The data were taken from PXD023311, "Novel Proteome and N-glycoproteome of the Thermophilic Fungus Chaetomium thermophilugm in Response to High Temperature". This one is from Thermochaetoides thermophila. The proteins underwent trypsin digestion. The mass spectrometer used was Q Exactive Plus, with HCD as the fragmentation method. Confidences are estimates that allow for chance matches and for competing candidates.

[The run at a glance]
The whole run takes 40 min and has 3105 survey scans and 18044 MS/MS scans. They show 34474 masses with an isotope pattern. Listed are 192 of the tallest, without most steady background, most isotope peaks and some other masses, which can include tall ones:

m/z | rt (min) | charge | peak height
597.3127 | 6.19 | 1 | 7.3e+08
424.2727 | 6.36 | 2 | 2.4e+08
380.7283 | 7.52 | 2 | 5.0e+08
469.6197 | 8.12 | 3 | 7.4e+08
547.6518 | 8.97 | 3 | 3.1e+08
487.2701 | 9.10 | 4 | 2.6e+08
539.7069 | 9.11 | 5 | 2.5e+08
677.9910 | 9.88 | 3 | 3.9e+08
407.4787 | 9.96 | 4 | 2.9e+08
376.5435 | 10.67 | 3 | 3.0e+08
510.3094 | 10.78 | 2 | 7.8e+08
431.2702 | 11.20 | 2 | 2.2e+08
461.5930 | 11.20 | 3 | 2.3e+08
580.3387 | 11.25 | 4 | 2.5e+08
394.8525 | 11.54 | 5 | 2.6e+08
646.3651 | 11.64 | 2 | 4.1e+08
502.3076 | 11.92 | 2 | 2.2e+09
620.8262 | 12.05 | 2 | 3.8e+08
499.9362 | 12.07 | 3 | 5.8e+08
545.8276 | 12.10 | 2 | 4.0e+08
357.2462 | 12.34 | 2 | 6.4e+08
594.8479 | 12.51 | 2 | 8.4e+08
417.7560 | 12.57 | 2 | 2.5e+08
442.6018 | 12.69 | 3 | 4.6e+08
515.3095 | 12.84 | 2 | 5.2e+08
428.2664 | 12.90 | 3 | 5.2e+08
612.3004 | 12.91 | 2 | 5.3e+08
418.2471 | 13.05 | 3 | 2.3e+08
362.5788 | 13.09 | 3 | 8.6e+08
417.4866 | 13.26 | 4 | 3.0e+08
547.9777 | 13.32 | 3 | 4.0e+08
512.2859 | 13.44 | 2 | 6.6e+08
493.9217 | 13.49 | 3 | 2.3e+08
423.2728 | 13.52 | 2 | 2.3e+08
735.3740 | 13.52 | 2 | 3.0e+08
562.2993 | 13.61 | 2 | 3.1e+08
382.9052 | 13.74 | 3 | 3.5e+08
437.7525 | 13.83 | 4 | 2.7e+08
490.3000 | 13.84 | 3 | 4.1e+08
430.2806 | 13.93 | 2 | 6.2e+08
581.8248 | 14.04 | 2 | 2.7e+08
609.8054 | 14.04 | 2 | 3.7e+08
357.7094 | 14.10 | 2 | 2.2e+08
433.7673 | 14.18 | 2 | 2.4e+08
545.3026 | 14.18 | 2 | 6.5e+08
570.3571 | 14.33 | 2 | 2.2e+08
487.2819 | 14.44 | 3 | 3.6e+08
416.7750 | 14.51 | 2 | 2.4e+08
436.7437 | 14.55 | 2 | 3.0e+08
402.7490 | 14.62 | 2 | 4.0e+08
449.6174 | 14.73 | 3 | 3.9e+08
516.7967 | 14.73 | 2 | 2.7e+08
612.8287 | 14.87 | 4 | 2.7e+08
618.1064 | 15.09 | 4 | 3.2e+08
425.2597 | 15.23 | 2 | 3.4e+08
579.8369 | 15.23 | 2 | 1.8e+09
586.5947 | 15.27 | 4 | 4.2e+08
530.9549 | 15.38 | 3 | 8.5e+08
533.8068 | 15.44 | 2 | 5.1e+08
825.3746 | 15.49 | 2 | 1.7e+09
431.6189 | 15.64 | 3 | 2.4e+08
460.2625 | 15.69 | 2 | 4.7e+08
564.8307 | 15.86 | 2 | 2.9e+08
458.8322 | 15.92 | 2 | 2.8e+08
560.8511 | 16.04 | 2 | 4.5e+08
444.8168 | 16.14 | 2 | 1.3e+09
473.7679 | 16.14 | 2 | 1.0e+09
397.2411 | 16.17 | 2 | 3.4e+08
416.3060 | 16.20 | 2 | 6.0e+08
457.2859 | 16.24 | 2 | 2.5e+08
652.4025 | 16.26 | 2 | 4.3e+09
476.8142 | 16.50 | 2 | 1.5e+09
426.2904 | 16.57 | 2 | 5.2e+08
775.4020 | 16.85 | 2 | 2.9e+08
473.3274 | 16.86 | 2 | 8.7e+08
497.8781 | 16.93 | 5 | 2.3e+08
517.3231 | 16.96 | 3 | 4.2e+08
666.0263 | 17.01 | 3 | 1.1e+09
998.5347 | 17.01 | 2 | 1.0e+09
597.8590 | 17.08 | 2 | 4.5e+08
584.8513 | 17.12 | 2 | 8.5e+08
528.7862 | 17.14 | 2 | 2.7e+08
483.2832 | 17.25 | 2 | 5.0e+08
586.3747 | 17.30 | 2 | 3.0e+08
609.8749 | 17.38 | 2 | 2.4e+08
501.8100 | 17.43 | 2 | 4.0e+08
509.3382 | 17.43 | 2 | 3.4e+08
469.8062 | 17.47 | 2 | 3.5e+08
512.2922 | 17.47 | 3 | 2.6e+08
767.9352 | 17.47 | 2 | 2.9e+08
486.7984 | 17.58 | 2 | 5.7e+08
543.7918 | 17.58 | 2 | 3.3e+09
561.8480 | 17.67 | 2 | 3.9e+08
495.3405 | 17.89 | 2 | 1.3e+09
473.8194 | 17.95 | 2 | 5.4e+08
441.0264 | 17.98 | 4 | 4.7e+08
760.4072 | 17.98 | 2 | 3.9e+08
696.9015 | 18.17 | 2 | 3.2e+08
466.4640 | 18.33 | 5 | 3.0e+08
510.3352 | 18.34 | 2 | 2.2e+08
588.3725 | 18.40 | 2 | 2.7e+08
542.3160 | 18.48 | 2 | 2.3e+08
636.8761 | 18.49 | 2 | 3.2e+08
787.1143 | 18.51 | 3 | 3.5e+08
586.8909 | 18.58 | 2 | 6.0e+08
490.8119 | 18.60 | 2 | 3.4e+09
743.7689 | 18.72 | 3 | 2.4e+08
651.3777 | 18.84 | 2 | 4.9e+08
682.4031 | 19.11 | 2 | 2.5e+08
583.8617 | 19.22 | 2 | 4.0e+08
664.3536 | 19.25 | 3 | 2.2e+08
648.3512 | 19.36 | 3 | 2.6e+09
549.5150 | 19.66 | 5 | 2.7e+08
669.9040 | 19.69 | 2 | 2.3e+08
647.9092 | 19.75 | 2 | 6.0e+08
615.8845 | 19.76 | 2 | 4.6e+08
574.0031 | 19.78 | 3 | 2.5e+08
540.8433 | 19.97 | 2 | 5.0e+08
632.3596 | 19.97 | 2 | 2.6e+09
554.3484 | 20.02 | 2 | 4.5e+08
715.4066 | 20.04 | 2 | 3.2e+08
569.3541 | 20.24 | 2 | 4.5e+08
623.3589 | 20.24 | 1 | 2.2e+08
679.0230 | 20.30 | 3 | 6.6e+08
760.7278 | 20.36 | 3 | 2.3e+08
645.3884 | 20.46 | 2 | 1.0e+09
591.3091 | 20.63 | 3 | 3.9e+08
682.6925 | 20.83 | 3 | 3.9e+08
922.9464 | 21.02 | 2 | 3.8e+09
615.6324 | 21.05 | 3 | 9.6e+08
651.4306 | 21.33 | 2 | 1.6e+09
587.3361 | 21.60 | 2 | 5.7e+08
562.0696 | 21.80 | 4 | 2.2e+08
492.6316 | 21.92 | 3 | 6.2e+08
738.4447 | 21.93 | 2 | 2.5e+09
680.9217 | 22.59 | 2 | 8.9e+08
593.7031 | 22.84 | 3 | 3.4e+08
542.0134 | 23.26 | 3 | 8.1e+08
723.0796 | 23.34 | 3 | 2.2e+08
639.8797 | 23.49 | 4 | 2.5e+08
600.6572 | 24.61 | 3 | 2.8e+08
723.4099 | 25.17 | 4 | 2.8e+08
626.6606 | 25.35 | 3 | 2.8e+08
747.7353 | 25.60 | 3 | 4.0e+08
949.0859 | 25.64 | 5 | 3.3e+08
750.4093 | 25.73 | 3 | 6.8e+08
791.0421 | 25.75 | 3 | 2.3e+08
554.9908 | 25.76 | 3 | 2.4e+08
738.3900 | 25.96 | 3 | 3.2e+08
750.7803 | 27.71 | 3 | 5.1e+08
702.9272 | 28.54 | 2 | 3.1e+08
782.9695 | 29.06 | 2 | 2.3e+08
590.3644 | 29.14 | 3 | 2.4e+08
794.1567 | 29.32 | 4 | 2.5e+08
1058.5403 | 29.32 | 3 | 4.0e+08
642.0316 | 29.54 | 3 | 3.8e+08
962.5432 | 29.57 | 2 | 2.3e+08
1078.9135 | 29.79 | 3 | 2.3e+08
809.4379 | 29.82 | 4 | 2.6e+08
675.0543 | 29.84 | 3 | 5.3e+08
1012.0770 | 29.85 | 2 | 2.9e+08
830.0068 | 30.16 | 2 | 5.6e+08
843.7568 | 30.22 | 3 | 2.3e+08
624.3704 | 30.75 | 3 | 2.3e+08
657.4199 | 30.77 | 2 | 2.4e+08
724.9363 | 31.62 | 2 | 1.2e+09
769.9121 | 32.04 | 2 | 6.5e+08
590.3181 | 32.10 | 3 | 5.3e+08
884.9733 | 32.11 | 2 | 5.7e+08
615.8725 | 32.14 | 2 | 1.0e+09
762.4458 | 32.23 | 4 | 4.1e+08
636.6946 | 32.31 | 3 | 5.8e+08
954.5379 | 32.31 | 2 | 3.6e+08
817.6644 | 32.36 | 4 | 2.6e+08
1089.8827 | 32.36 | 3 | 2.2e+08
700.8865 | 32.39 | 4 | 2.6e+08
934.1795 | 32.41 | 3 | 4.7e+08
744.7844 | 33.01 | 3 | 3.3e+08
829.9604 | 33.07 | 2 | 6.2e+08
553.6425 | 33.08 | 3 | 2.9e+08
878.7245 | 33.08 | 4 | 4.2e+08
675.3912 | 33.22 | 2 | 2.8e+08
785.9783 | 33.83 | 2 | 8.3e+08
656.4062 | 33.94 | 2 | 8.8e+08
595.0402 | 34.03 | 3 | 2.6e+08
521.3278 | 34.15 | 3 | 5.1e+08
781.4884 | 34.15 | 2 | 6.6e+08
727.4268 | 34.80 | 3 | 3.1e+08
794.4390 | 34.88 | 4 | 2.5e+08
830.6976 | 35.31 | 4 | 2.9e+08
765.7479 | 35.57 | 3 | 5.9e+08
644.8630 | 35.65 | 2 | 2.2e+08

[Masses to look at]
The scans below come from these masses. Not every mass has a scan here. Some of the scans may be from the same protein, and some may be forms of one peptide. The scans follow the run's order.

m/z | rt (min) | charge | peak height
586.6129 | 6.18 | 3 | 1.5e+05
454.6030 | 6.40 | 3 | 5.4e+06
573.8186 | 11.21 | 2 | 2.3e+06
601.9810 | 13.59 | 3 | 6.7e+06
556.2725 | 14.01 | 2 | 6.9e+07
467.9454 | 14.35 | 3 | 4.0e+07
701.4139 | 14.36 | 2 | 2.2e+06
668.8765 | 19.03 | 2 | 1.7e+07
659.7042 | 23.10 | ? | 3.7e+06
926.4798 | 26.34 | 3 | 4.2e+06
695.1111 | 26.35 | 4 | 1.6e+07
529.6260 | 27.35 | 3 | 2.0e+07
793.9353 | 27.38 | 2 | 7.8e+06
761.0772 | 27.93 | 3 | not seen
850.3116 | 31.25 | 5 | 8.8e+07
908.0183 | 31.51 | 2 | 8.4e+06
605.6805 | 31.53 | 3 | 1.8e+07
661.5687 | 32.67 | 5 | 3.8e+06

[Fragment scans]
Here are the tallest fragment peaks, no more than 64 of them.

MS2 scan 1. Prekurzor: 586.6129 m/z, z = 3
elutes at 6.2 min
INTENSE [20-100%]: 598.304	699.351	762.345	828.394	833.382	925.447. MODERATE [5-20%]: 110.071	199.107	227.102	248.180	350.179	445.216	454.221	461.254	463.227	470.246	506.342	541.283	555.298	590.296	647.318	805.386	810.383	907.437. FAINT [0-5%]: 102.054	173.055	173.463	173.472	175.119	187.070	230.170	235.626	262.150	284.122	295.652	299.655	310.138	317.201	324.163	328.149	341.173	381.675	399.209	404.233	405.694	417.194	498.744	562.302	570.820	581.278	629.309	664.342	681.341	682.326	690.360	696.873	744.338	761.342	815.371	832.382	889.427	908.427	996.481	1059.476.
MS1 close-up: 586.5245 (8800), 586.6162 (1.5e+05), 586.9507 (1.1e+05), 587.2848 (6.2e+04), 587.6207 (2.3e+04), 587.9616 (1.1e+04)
Assignment: [+229.1629]-SSGEGDAPETGAAHSR
Confidence in the match: very high, 99%
Source protein: Uncharacterized protein (CTHT_0053670, G0SBI2, Chaetomium thermophilum)
What each peak is:
mz,ion
102.054,immonium E
110.071,immonium H
173.055,internal-GD
175.119,y(1)
187.070,internal-GE
199.107,internal-PE-CO
227.102,internal-PE
230.170,cleaved tag
235.626,y(4)++
262.150,y(2)
284.122,internal-DAP
299.655,y(6)++
310.138,internal-PET-H2O
317.201,b(1)
328.149,internal-PET
341.173,y(7)-H2O++
350.179,y(7)++
399.209,y(3)
404.233,b(2)
405.694,y(8)-H2O++
454.221,y(9)-H2O++
461.254,b(3)
463.227,y(9)++
470.246,y(4)
498.744,y(10)++
541.283,y(5)
562.302,a(4)
581.278,y(6)-NH3
590.296,b(4)
598.304,y(6)
629.309,b(5)-H2O
647.318,b(5)
681.341,y(7)-H2O
682.326,y(7)-NH3
699.351,y(7)
744.338,b(6)-H2O
762.345,b(6)
805.386,a(7)
810.383,y(8)-H2O
815.371,b(7)-H2O
828.394,y(8)
833.382,b(7)
907.437,y(9)-H2O
908.427,y(9)-NH3
925.447,y(9)
996.481,y(10)
1059.476,b(9)

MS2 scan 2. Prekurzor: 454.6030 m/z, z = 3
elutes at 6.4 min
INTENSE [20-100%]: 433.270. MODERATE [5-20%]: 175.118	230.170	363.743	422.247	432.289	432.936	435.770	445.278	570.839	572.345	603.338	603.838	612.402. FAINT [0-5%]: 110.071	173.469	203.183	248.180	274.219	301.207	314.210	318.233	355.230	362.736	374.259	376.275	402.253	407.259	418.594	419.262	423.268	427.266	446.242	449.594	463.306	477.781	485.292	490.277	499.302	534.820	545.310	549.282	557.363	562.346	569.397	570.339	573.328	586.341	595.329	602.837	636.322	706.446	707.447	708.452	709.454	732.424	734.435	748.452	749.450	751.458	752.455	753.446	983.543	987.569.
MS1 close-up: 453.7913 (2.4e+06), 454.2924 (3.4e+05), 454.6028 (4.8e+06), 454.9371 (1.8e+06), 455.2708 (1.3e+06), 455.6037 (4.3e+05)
Assignment: [+229.1629]-ATM[+15.9949]SPPK[+229.1629]R
Confidence in the match: high, 90%
Source protein: Ribosomal protein (CTHT_0023560, G0S4Z9, Chaetomium thermophilum)
What each peak is:
mz,ion
175.118,y(1)
230.170,cleaved tag
301.207,b(1)
355.230,y(4)-NH3++
363.743,y(4)++
374.259,a(2)
402.253,b(2)
407.259,y(5)++
433.270,prec-CH4SO+++
485.292,b(3)-CH4SO
612.402,y(3)-NH3
636.322,b(4)
709.454,y(4)-NH3

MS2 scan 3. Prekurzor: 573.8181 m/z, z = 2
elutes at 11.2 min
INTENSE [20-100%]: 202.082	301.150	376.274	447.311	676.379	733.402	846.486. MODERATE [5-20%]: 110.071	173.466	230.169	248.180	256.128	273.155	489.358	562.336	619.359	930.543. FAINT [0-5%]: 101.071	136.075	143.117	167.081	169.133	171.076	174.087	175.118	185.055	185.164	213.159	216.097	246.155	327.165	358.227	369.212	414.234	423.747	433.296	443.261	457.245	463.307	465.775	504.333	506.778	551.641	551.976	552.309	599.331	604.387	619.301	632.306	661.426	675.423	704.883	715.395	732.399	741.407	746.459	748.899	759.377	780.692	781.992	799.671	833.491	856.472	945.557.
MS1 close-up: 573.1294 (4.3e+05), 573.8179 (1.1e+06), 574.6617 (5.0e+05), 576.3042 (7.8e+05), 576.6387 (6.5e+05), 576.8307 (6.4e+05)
Assignment: SNVLGGGDAK[+229.1629]
Confidence in the match: very high, 99%
Source protein: Uncharacterized protein (CTHT_0053670, G0SBI2, Chaetomium thermophilum)
What each peak is:
mz,ion
174.087,a(2)
185.055,b(2)-NH3
185.164,internal-VL-CO
202.082,b(2)
213.159,internal-VL
230.169,cleaved tag
273.155,a(3)
301.150,b(3)
376.274,y(1)
414.234,b(4)
423.747,y(7)++
447.311,y(2)
562.336,y(3)
619.359,y(4)
676.379,y(5)
715.395,y(6)-H2O
733.402,y(6)
846.486,y(7)
945.557,y(8)

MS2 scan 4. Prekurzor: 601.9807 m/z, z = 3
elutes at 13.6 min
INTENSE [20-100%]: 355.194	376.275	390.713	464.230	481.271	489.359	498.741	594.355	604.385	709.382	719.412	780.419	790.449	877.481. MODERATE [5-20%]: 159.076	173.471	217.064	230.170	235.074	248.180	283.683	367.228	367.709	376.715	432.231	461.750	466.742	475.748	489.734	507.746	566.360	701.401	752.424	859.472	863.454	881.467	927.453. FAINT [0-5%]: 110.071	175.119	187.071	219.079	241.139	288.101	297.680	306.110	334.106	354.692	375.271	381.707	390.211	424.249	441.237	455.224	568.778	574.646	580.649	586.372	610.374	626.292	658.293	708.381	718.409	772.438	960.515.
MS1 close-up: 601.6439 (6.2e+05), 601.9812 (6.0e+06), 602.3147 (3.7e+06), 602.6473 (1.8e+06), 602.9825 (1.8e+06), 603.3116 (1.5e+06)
Assignment: [+229.1629]-HGGIDAM[+15.9949]SADDLK[+229.1629]
Confidence in the match: very high, 99%
Source protein: Ribosomal protein (CTHT_0023560, G0S4Z9, Chaetomium thermophilum)
What each peak is:
mz,ion
110.071,immonium H
159.076,internal-SA
187.071,internal-DA
217.064,internal-M[+15.9949]S-H2O
219.079,internal-AM[+15.9949]
230.170,cleaved tag
235.074,internal-M[+15.9949]S
241.139,b(3)++
288.101,internal-AM[+15.9949]S-H2O
297.680,b(4)++
306.110,internal-AM[+15.9949]S
334.106,internal-DAM[+15.9949]
355.194,b(5)++
367.228,b(1)
376.275,y(1)
381.707,b(6)-H2O++
390.713,b(6)++
424.249,b(2)
455.224,b(7)-H2O++
464.230,b(7)++
481.271,b(3)
489.359,y(2)
498.741,b(8)-H2O++
507.746,b(8)++
566.360,a(4)
580.649,prec-CH4SO+++
586.372,y(3)-H2O
594.355,b(4)
604.385,y(3)
658.293,b(11)++
701.401,y(4)-H2O
709.382,b(5)
719.412,y(4)
752.424,a(6)
772.438,y(5)-H2O
780.419,b(6)
790.449,y(5)
859.472,y(6)-H2O
863.454,b(7)-CH4SO
877.481,y(6)
927.453,b(7)
960.515,y(7)-CH4SO

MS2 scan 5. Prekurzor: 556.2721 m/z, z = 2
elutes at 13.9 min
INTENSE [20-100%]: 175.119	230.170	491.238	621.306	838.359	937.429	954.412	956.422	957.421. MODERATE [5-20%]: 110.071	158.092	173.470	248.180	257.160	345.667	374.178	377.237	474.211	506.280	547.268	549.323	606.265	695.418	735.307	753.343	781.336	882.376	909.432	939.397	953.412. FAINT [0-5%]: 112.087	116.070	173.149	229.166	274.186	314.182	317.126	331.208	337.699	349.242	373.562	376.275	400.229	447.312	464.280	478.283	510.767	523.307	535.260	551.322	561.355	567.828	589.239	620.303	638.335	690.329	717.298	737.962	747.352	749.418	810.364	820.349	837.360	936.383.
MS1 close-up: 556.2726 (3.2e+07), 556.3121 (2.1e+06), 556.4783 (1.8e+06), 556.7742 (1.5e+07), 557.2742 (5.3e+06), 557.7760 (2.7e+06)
Assignment: [+229.1629]-FEDC[+57.0215]GVR
Confidence in the match: very high, 99%
Source protein: sphingolipid C(9)-methyltransferase (CTHT_0071450, G0SFN1, Chaetomium thermophilum)
What each peak is:
mz,ion
112.087,immonium R-NH3
158.092,y(1)-NH3
175.119,y(1)
230.170,cleaved tag
257.160,y(2)-NH3
274.186,y(2)
314.182,y(3)-NH3
317.126,internal-C[+57.0215]GV
331.208,y(3)
349.242,a(1)
377.237,b(1)
474.211,y(4)-NH3
478.283,a(2)
491.238,y(4)
506.280,b(2)
547.268,prec-H2O++
589.239,y(5)-NH3
606.265,y(5)
621.306,b(3)
717.298,y(6)-H2O
735.307,y(6)
753.343,a(4)
781.336,b(4)
810.364,a(5)
820.349,b(5)-H2O
838.359,b(5)
909.432,a(6)
937.429,b(6)

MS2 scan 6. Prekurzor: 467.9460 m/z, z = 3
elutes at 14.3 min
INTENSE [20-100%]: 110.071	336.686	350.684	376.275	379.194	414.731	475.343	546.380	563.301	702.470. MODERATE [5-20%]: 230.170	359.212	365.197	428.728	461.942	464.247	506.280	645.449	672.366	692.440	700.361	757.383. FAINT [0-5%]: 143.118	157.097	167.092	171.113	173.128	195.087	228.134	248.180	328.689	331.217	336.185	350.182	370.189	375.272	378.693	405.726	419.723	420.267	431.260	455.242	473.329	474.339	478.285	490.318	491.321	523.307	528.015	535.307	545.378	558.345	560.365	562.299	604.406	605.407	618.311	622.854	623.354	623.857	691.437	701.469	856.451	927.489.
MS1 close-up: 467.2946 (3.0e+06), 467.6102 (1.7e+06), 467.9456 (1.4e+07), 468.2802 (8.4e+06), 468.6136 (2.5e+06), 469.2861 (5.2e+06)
Assignment: [+229.1629]-EFGHGVAVK[+229.1629]
Confidence in the match: very high, 99%
Source protein: Ubiquitin carboxyl-terminal hydrolase (CTHT_0047410, G0S9W4, Chaetomium thermophilum)
What each peak is:
mz,ion
110.071,immonium H
143.118,internal-VA-CO
157.097,internal-GV
167.092,internal-GH-CO
171.113,internal-VA
195.087,internal-GH
228.134,internal-GVA
230.170,cleaved tag
331.217,a(1)
350.684,b(4)++
359.212,b(1)
370.189,b(5)-H2O++
376.275,y(1)
379.194,b(5)++
419.723,b(6)-H2O++
420.267,y(6)++
428.728,b(6)++
455.242,b(7)-H2O++
461.942,prec-H2O+++
464.247,b(7)++
475.343,y(2)
478.285,a(2)
506.280,b(2)
535.307,a(3)
546.380,y(3)
563.301,b(3)
645.449,y(4)
672.366,a(4)
700.361,b(4)
702.470,y(5)
757.383,b(5)
856.451,b(6)
927.489,b(7)

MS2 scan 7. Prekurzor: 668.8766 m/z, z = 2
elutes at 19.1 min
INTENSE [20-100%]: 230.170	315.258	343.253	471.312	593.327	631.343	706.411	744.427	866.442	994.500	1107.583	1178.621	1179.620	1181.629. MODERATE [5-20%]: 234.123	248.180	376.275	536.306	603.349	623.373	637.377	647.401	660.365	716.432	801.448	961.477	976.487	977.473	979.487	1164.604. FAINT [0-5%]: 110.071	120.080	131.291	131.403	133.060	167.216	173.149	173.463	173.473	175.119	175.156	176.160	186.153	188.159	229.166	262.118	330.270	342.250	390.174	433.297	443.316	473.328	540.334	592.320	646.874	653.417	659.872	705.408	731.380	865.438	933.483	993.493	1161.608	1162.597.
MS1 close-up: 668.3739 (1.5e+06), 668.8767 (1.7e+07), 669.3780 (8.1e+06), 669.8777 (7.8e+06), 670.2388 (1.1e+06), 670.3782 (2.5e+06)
Assignment: [+229.1629]-LQC[+57.0215]LGC[+57.0215]K[+229.1629]
Confidence in the match: very high, 99%
Source protein: Ubiquitin carboxyl-terminal hydrolase (CTHT_0047410, G0S9W4, Chaetomium thermophilum)
What each peak is:
mz,ion
230.170,cleaved tag
315.258,a(1)
343.253,b(1)
376.275,y(1)
443.316,a(2)
471.312,b(2)
536.306,y(2)
593.327,y(3)
603.349,a(3)
631.343,b(3)
659.872,prec-H2O++
660.365,prec-NH3++
706.411,y(4)
716.432,a(4)
744.427,b(4)
801.448,b(5)
866.442,y(5)
933.483,a(6)
961.477,b(6)
977.473,y(6)-NH3
994.500,y(6)

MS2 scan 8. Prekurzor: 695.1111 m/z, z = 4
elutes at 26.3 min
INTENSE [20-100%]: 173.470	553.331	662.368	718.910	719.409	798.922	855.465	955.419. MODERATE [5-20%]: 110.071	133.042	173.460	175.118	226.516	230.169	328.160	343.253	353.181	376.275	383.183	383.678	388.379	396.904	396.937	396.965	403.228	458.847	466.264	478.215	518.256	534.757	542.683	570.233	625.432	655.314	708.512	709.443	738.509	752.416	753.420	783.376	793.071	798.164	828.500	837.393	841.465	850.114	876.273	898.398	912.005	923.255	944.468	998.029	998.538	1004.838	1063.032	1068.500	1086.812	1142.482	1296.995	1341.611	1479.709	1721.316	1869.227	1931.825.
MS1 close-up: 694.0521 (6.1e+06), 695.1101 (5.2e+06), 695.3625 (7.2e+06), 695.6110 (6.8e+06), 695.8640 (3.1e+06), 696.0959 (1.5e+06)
Assignment: [+229.1629]-LPTVPRPN[+0.9840]MSIC[+57.0215]ILGDQHDIDR
Confidence in the match: high, 95%
Source protein: Ribosomal protein (CTHT_0023560, G0S4Z9, Chaetomium thermophilum)
What each peak is:
mz,ion
110.071,immonium H
133.042,immonium C(cam)
175.118,y(1)
230.169,cleaved tag
328.160,y(5)++
343.253,b(1)
383.183,y(6)-H2O++
383.678,y(6)-NH3++
403.228,y(3)
478.215,y(8)++
518.256,y(4)
534.757,y(9)++
553.331,b(8)++
655.314,y(5)
662.368,b(10)++
718.910,b(11)++
719.409,b(11)++ isotope
783.376,y(6)
798.922,b(12)++
855.465,b(13)++
898.398,y(7)
912.005,b(14)++
955.419,y(8)
998.029,b(16)++
998.538,b(16)++ isotope
1068.500,y(9)
1341.611,y(11)

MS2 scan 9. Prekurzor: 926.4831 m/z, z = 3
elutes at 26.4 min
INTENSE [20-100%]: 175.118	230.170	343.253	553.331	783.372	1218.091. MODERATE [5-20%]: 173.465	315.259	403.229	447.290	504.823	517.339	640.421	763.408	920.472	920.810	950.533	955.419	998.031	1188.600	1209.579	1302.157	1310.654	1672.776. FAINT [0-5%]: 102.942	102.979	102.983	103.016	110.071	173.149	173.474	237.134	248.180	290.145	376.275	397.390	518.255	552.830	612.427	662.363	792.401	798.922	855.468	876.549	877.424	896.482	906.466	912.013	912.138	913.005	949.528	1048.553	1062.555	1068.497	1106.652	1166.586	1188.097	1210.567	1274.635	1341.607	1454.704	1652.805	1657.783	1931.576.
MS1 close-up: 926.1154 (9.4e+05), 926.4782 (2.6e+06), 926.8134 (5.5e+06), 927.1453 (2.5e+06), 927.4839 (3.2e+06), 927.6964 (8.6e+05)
Same neutral mass as scan 8, at another charge and at about the same time. Recurring here: scan 8's b(16)++, y(1), y(3), y(4), y(6), y(8), y(9) and y(11).
Assignment: [+229.1629]-LPTVPRPN[+0.9840]MSIC[+57.0215]ILGDQHDIDR
Confidence in the match: very high, 99%
Source protein: Ribosomal protein (CTHT_0023560, G0S4Z9, Chaetomium thermophilum)
What each peak is:
mz,ion
110.071,immonium H
175.118,y(1)
230.170,cleaved tag
290.145,y(2)
315.259,a(1)
343.253,b(1)
403.229,y(3)
447.290,b(6)++
518.255,y(4)
553.331,b(8)++
612.427,a(4)
640.421,b(4)
662.363,b(10)++
783.372,y(6)
798.922,b(12)++
855.468,b(13)++
876.549,b(6)-NH3
912.013,b(14)++
920.472,prec-H2O+++
920.810,prec-NH3+++
955.419,y(8)
998.031,b(16)++
1068.497,y(9)
1188.097,b(19)++
1188.600,b(19)++ isotope
1209.579,y(21)-NH3++
1218.091,y(21)++
1302.157,b(21)++
1341.607,y(11)
1454.704,y(12)
1672.776,y(14)

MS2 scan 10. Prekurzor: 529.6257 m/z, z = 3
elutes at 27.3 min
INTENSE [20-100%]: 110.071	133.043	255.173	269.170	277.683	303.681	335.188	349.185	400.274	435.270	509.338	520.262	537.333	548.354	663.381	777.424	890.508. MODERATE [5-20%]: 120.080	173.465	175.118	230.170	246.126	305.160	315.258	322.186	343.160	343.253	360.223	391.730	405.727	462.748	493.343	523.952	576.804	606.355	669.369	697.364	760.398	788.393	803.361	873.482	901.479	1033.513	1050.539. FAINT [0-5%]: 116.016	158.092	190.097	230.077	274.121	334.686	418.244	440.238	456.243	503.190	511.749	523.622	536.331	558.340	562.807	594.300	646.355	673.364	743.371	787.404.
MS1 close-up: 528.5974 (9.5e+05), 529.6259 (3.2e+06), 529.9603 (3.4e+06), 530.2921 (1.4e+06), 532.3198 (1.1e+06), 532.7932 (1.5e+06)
Assignment: [+229.1629]-IGHC[+57.0215]LNDLLFR
Confidence in the match: very high, 99%
Source protein: Formyltetrahydrofolate deformylase-like protein (CTHT_0010500, G0S0M1, Chaetomium thermophilum)
What each peak is:
mz,ion
110.071,immonium H
120.080,immonium F
133.043,immonium C(cam)
158.092,y(1)-NH3
175.118,y(1)
230.077,internal-ND
230.170,cleaved tag
246.126,internal-C[+57.0215]L-CO
269.170,b(3)++
274.121,internal-C[+57.0215]L
305.160,y(2)-NH3
315.258,a(1)
322.186,y(2)
343.160,internal-LND
343.253,b(1)
349.185,b(4)++
400.274,b(2)
405.727,b(5)++
418.244,y(3)-NH3
435.270,y(3)
456.243,internal-LNDL
462.748,b(6)++
503.190,internal-C[+57.0215]LND
509.338,a(3)
511.749,b(7)-NH3++
520.262,b(7)++
523.622,prec-H2O+++
523.952,prec-NH3+++
537.333,b(3)
548.354,y(4)
576.804,b(8)++
594.300,y(9)++
646.355,y(5)-NH3
663.381,y(5)
669.369,a(4)
697.364,b(4)
760.398,y(6)-NH3
777.424,y(6)
873.482,y(7)-NH3
890.508,y(7)
1033.513,y(8)-NH3
1050.539,y(8)

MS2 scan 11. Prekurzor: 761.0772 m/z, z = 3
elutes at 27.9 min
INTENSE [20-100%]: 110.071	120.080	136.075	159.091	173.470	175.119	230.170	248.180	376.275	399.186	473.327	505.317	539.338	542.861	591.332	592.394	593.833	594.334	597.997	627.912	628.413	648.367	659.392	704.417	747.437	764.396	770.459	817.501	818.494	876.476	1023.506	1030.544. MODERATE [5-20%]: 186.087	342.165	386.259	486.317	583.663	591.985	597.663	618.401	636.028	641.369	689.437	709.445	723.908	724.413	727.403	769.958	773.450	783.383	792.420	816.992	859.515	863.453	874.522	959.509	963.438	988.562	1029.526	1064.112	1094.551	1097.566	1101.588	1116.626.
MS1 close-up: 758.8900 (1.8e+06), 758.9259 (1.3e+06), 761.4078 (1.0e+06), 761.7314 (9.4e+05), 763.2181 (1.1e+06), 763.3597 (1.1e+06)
Assignment: [+229.1629]-DFVILGGGQAAM[+15.9949]EVTTTAVR
Confidence in the match: high, 90%
Source protein: Eukaryotic translation initiation factor 3 subunit I (TIF34, G0S9H3, Chaetomium thermophilum)
What each peak is:
mz,ion
120.080,immonium F
175.119,y(1)
230.170,cleaved tag
591.332,b(3)
648.367,y(6)
704.417,b(4)
747.437,y(7)
817.501,b(5)
874.522,b(6)
876.476,y(8)
959.509,y(9)-CH4SO
988.562,b(8)
1023.506,y(9)
1094.551,y(10)
1101.588,y(11)-CH4SO
1116.626,b(9)

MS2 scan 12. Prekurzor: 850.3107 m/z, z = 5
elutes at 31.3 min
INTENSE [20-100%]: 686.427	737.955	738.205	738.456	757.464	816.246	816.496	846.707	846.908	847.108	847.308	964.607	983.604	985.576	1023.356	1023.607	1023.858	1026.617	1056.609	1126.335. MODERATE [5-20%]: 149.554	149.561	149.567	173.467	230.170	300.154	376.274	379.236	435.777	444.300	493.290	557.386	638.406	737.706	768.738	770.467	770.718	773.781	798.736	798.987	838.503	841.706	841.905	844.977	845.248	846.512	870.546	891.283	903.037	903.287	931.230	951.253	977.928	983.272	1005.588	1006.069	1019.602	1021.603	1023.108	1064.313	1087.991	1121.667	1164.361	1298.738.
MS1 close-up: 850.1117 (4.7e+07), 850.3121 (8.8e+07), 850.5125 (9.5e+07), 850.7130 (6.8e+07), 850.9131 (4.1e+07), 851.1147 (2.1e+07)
Assignment: not identified
Several fragments fit a peptide of similar m/z: [+229.1629]-TLLEAIDAIEPPK[+229.1629]RPTDK[+229.1629]PLRLPLQDVYK[+229.1629], charge 5, m/z 850.11; its peaks: y(1) 376.274, b(2) 444.300, b(3) 557.386, y(3) 638.406, b(4) 686.427, b(5) 757.464, b(6) 870.546, b(7) 985.576, b(8) 1056.609, b(10) 1298.738

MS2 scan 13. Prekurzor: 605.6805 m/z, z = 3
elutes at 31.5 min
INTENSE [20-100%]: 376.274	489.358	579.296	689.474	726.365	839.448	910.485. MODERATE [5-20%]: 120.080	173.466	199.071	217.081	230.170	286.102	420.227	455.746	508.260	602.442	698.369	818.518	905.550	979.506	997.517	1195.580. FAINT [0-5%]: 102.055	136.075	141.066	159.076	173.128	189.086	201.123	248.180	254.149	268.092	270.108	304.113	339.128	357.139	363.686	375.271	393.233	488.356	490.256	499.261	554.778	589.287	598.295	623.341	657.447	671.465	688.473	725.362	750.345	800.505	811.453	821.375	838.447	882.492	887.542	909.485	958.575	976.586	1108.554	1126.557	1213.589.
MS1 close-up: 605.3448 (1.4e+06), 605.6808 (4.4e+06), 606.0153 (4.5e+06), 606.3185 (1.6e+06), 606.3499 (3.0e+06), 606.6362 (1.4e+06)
Assignment: [+229.1629]-YDAFIASESLIK[+229.1629]
Confidence in the match: very high, 99%
Source protein: Ribosomal protein (CTHT_0023560, G0S4Z9, Chaetomium thermophilum)
What each peak is:
mz,ion
102.055,immonium E
120.080,immonium F
136.075,immonium Y
141.066,internal-AS-H2O
159.076,internal-AS
173.128,internal-SL-CO
189.086,internal-SE-CO
199.071,internal-SE-H2O
201.123,internal-SL
217.081,internal-SE
230.170,cleaved tag
286.102,internal-SES-H2O
304.113,internal-SES
376.274,y(1)
393.233,b(1)
489.358,y(2)
508.260,b(2)
579.296,b(3)
602.442,y(3)
671.465,y(4)-H2O
689.474,y(4)
698.369,a(4)
726.365,b(4)
800.505,y(5)-H2O
811.453,a(5)
818.518,y(5)
839.448,b(5)
882.492,a(6)
887.542,y(6)-H2O
905.550,y(6)
910.485,b(6)
958.575,y(7)-H2O
976.586,y(7)
979.506,b(7)-H2O
997.517,b(7)
1108.554,b(8)-H2O
1126.557,b(8)
1195.580,b(9)-H2O
1213.589,b(9)

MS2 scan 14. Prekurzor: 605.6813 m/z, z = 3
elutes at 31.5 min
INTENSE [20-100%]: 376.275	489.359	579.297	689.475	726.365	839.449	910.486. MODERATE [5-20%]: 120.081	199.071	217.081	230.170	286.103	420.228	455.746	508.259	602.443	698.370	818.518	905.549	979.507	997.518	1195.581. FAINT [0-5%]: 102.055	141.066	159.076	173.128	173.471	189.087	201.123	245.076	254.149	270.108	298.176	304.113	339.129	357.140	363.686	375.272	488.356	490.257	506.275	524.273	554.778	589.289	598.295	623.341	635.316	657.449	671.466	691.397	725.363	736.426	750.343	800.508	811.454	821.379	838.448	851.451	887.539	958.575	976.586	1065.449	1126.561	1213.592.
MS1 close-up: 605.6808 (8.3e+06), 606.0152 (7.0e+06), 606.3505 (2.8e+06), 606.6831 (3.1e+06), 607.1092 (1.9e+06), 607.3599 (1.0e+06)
Same precursor as scan 13 and at about the same time. Shared peaks include that scan's b(9), y(1), y(2), y(3), y(4), y(5), y(6) and y(7).
Assignment: [+229.1629]-YDAFIASESLIK[+229.1629]
Confidence in the match: very high, 99%
Source protein: Ribosomal protein (CTHT_0023560, G0S4Z9, Chaetomium thermophilum)
What each peak is:
mz,ion
102.055,immonium E
120.081,immonium F
141.066,internal-AS-H2O
159.076,internal-AS
173.128,internal-SL-CO
189.087,internal-SE-CO
199.071,internal-SE-H2O
201.123,internal-SL
217.081,internal-SE
230.170,cleaved tag
286.103,internal-SES-H2O
304.113,internal-SES
376.275,y(1)
489.359,y(2)
508.259,b(2)
579.297,b(3)
602.443,y(3)
671.466,y(4)-H2O
689.475,y(4)
698.370,a(4)
726.365,b(4)
800.508,y(5)-H2O
811.454,a(5)
818.518,y(5)
839.449,b(5)
887.539,y(6)-H2O
905.549,y(6)
910.486,b(6)
958.575,y(7)-H2O
976.586,y(7)
979.507,b(7)-H2O
997.518,b(7)
1126.561,b(8)
1195.581,b(9)-H2O
1213.592,b(9)

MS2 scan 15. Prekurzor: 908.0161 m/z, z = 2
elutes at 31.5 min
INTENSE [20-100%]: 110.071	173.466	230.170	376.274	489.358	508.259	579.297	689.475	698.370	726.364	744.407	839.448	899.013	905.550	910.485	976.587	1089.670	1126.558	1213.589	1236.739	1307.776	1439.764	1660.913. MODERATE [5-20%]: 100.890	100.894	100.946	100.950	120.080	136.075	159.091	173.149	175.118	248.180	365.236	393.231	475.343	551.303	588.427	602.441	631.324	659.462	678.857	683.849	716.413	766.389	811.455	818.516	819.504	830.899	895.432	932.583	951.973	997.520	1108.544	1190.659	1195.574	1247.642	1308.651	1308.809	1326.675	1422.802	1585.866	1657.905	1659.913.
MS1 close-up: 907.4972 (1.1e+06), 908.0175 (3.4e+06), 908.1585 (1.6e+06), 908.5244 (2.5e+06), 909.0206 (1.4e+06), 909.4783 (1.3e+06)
Same neutral mass as scan 13, in a different charge state and at about the same time. Shared peaks include that scan's b(9), y(1), y(2), y(3), y(4), y(5), y(6) and y(7).
Assignment: [+229.1629]-YDAFIASESLIK[+229.1629]
Confidence in the match: very high, 99%
Source protein: Ribosomal protein (CTHT_0023560, G0S4Z9, Chaetomium thermophilum)
What each peak is:
mz,ion
120.080,immonium F
136.075,immonium Y
230.170,cleaved tag
365.236,a(1)
376.274,y(1)
393.231,b(1)
489.358,y(2)
508.259,b(2)
551.303,a(3)
579.297,b(3)
602.441,y(3)
689.475,y(4)
698.370,a(4)
726.364,b(4)
811.455,a(5)
818.516,y(5)
839.448,b(5)
899.013,prec-H2O++
905.550,y(6)
910.485,b(6)
976.587,y(7)
997.520,b(7)
1089.670,y(8)
1108.544,b(8)-H2O
1126.558,b(8)
1195.574,b(9)-H2O
1213.589,b(9)
1236.739,y(9)
1307.776,y(10)
1326.675,b(10)
1422.802,y(11)
1439.764,b(11)

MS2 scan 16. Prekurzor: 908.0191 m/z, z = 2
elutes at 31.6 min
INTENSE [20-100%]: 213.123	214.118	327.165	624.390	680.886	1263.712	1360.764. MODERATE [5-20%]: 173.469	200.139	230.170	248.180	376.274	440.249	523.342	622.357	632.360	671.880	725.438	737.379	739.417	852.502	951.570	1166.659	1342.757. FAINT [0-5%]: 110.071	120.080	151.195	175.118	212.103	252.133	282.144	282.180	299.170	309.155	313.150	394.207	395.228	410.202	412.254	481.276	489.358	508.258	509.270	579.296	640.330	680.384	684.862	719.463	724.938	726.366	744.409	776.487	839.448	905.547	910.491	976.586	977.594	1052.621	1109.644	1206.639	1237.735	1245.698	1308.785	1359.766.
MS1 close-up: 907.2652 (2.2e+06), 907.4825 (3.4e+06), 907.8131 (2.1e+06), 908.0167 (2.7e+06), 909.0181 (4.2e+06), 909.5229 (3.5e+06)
Same neutral mass as scan 14, at another charge and at about the same time. Recurring here: scan 14's b(3), b(4), b(5), b(6), y(1), y(2), y(6) and y(7).
Assignment: [+229.1629]-YDAFIASESLIK[+229.1629]
Confidence in the match: high, 90%
Source protein: Ribosomal protein (CTHT_0023560, G0S4Z9, Chaetomium thermophilum)
What each peak is:
mz,ion
120.080,immonium F
230.170,cleaved tag
376.274,y(1)
489.358,y(2)
508.258,b(2)
579.296,b(3)
726.366,b(4)
839.448,b(5)
905.547,y(6)
910.491,b(6)
976.586,y(7)
977.594,y(7) isotope

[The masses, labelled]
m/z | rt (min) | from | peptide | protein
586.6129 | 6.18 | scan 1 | [+229.1629]-SSGEGDAPETGAAHSR | Uncharacterized protein (G0SBI2)
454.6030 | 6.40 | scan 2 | [+229.1629]-ATM[+15.9949]SPPK[+229.1629]R | Ribosomal protein (G0S4Z9)
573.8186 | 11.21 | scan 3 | SNVLGGGDAK[+229.1629] | Uncharacterized protein (G0SBI2)
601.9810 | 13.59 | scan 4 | [+229.1629]-HGGIDAM[+15.9949]SADDLK[+229.1629] | Ribosomal protein (G0S4Z9)
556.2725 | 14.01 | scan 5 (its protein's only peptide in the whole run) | [+229.1629]-FEDC[+57.0215]GVR | sphingolipid C(9)-methyltransferase (G0SFN1) (rests on one peptide)
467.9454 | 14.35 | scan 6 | [+229.1629]-EFGHGVAVK[+229.1629] | Ubiquitin carboxyl-terminal hydrolase (G0S9W4)
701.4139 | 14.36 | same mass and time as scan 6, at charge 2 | [+229.1629]-EFGHGVAVK[+229.1629] | Ubiquitin carboxyl-terminal hydrolase (G0S9W4)
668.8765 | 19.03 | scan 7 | [+229.1629]-LQC[+57.0215]LGC[+57.0215]K[+229.1629] | Ubiquitin carboxyl-terminal hydrolase (G0S9W4)
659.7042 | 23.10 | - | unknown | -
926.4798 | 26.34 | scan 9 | [+229.1629]-LPTVPRPN[+0.9840]MSIC[+57.0215]ILGDQHDIDR | Ribosomal protein (G0S4Z9)
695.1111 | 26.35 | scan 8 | [+229.1629]-LPTVPRPN[+0.9840]MSIC[+57.0215]ILGDQHDIDR | Ribosomal protein (G0S4Z9)
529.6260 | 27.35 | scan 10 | [+229.1629]-IGHC[+57.0215]LNDLLFR | Formyltetrahydrofolate deformylase-like protein (G0S0M1)
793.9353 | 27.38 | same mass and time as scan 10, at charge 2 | [+229.1629]-IGHC[+57.0215]LNDLLFR | Formyltetrahydrofolate deformylase-like protein (G0S0M1)
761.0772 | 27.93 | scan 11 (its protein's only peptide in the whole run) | [+229.1629]-DFVILGGGQAAM[+15.9949]EVTTTAVR | TIF34 (rests on one peptide)
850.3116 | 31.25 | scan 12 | unknown | -
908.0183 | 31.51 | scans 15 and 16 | [+229.1629]-YDAFIASESLIK[+229.1629] | Ribosomal protein (G0S4Z9)
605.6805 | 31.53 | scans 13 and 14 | [+229.1629]-YDAFIASESLIK[+229.1629] | Ribosomal protein (G0S4Z9)
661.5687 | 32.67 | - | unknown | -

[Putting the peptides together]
- Scans 1 and 3: 2 peptides of Uncharacterized protein (CTHT_0053670, G0SBI2, Chaetomium thermophilum). These scans cover residues 112-121 and 128-143 of its 165 residues.
- Scans 2, 4, 8, 9, 13, 14, 15 and 16: 4 peptides of Ribosomal protein (CTHT_0023560, G0S4Z9, Chaetomium thermophilum). These scans cover residues 55-76, 79-91, 107-118 and 208-215 of its 217 residues.
- Scans 6 and 7: 2 peptides of Ubiquitin carboxyl-terminal hydrolase (CTHT_0047410, G0S9W4, Chaetomium thermophilum). These scans cover residues 213-221 and 442-448 of its 774 residues.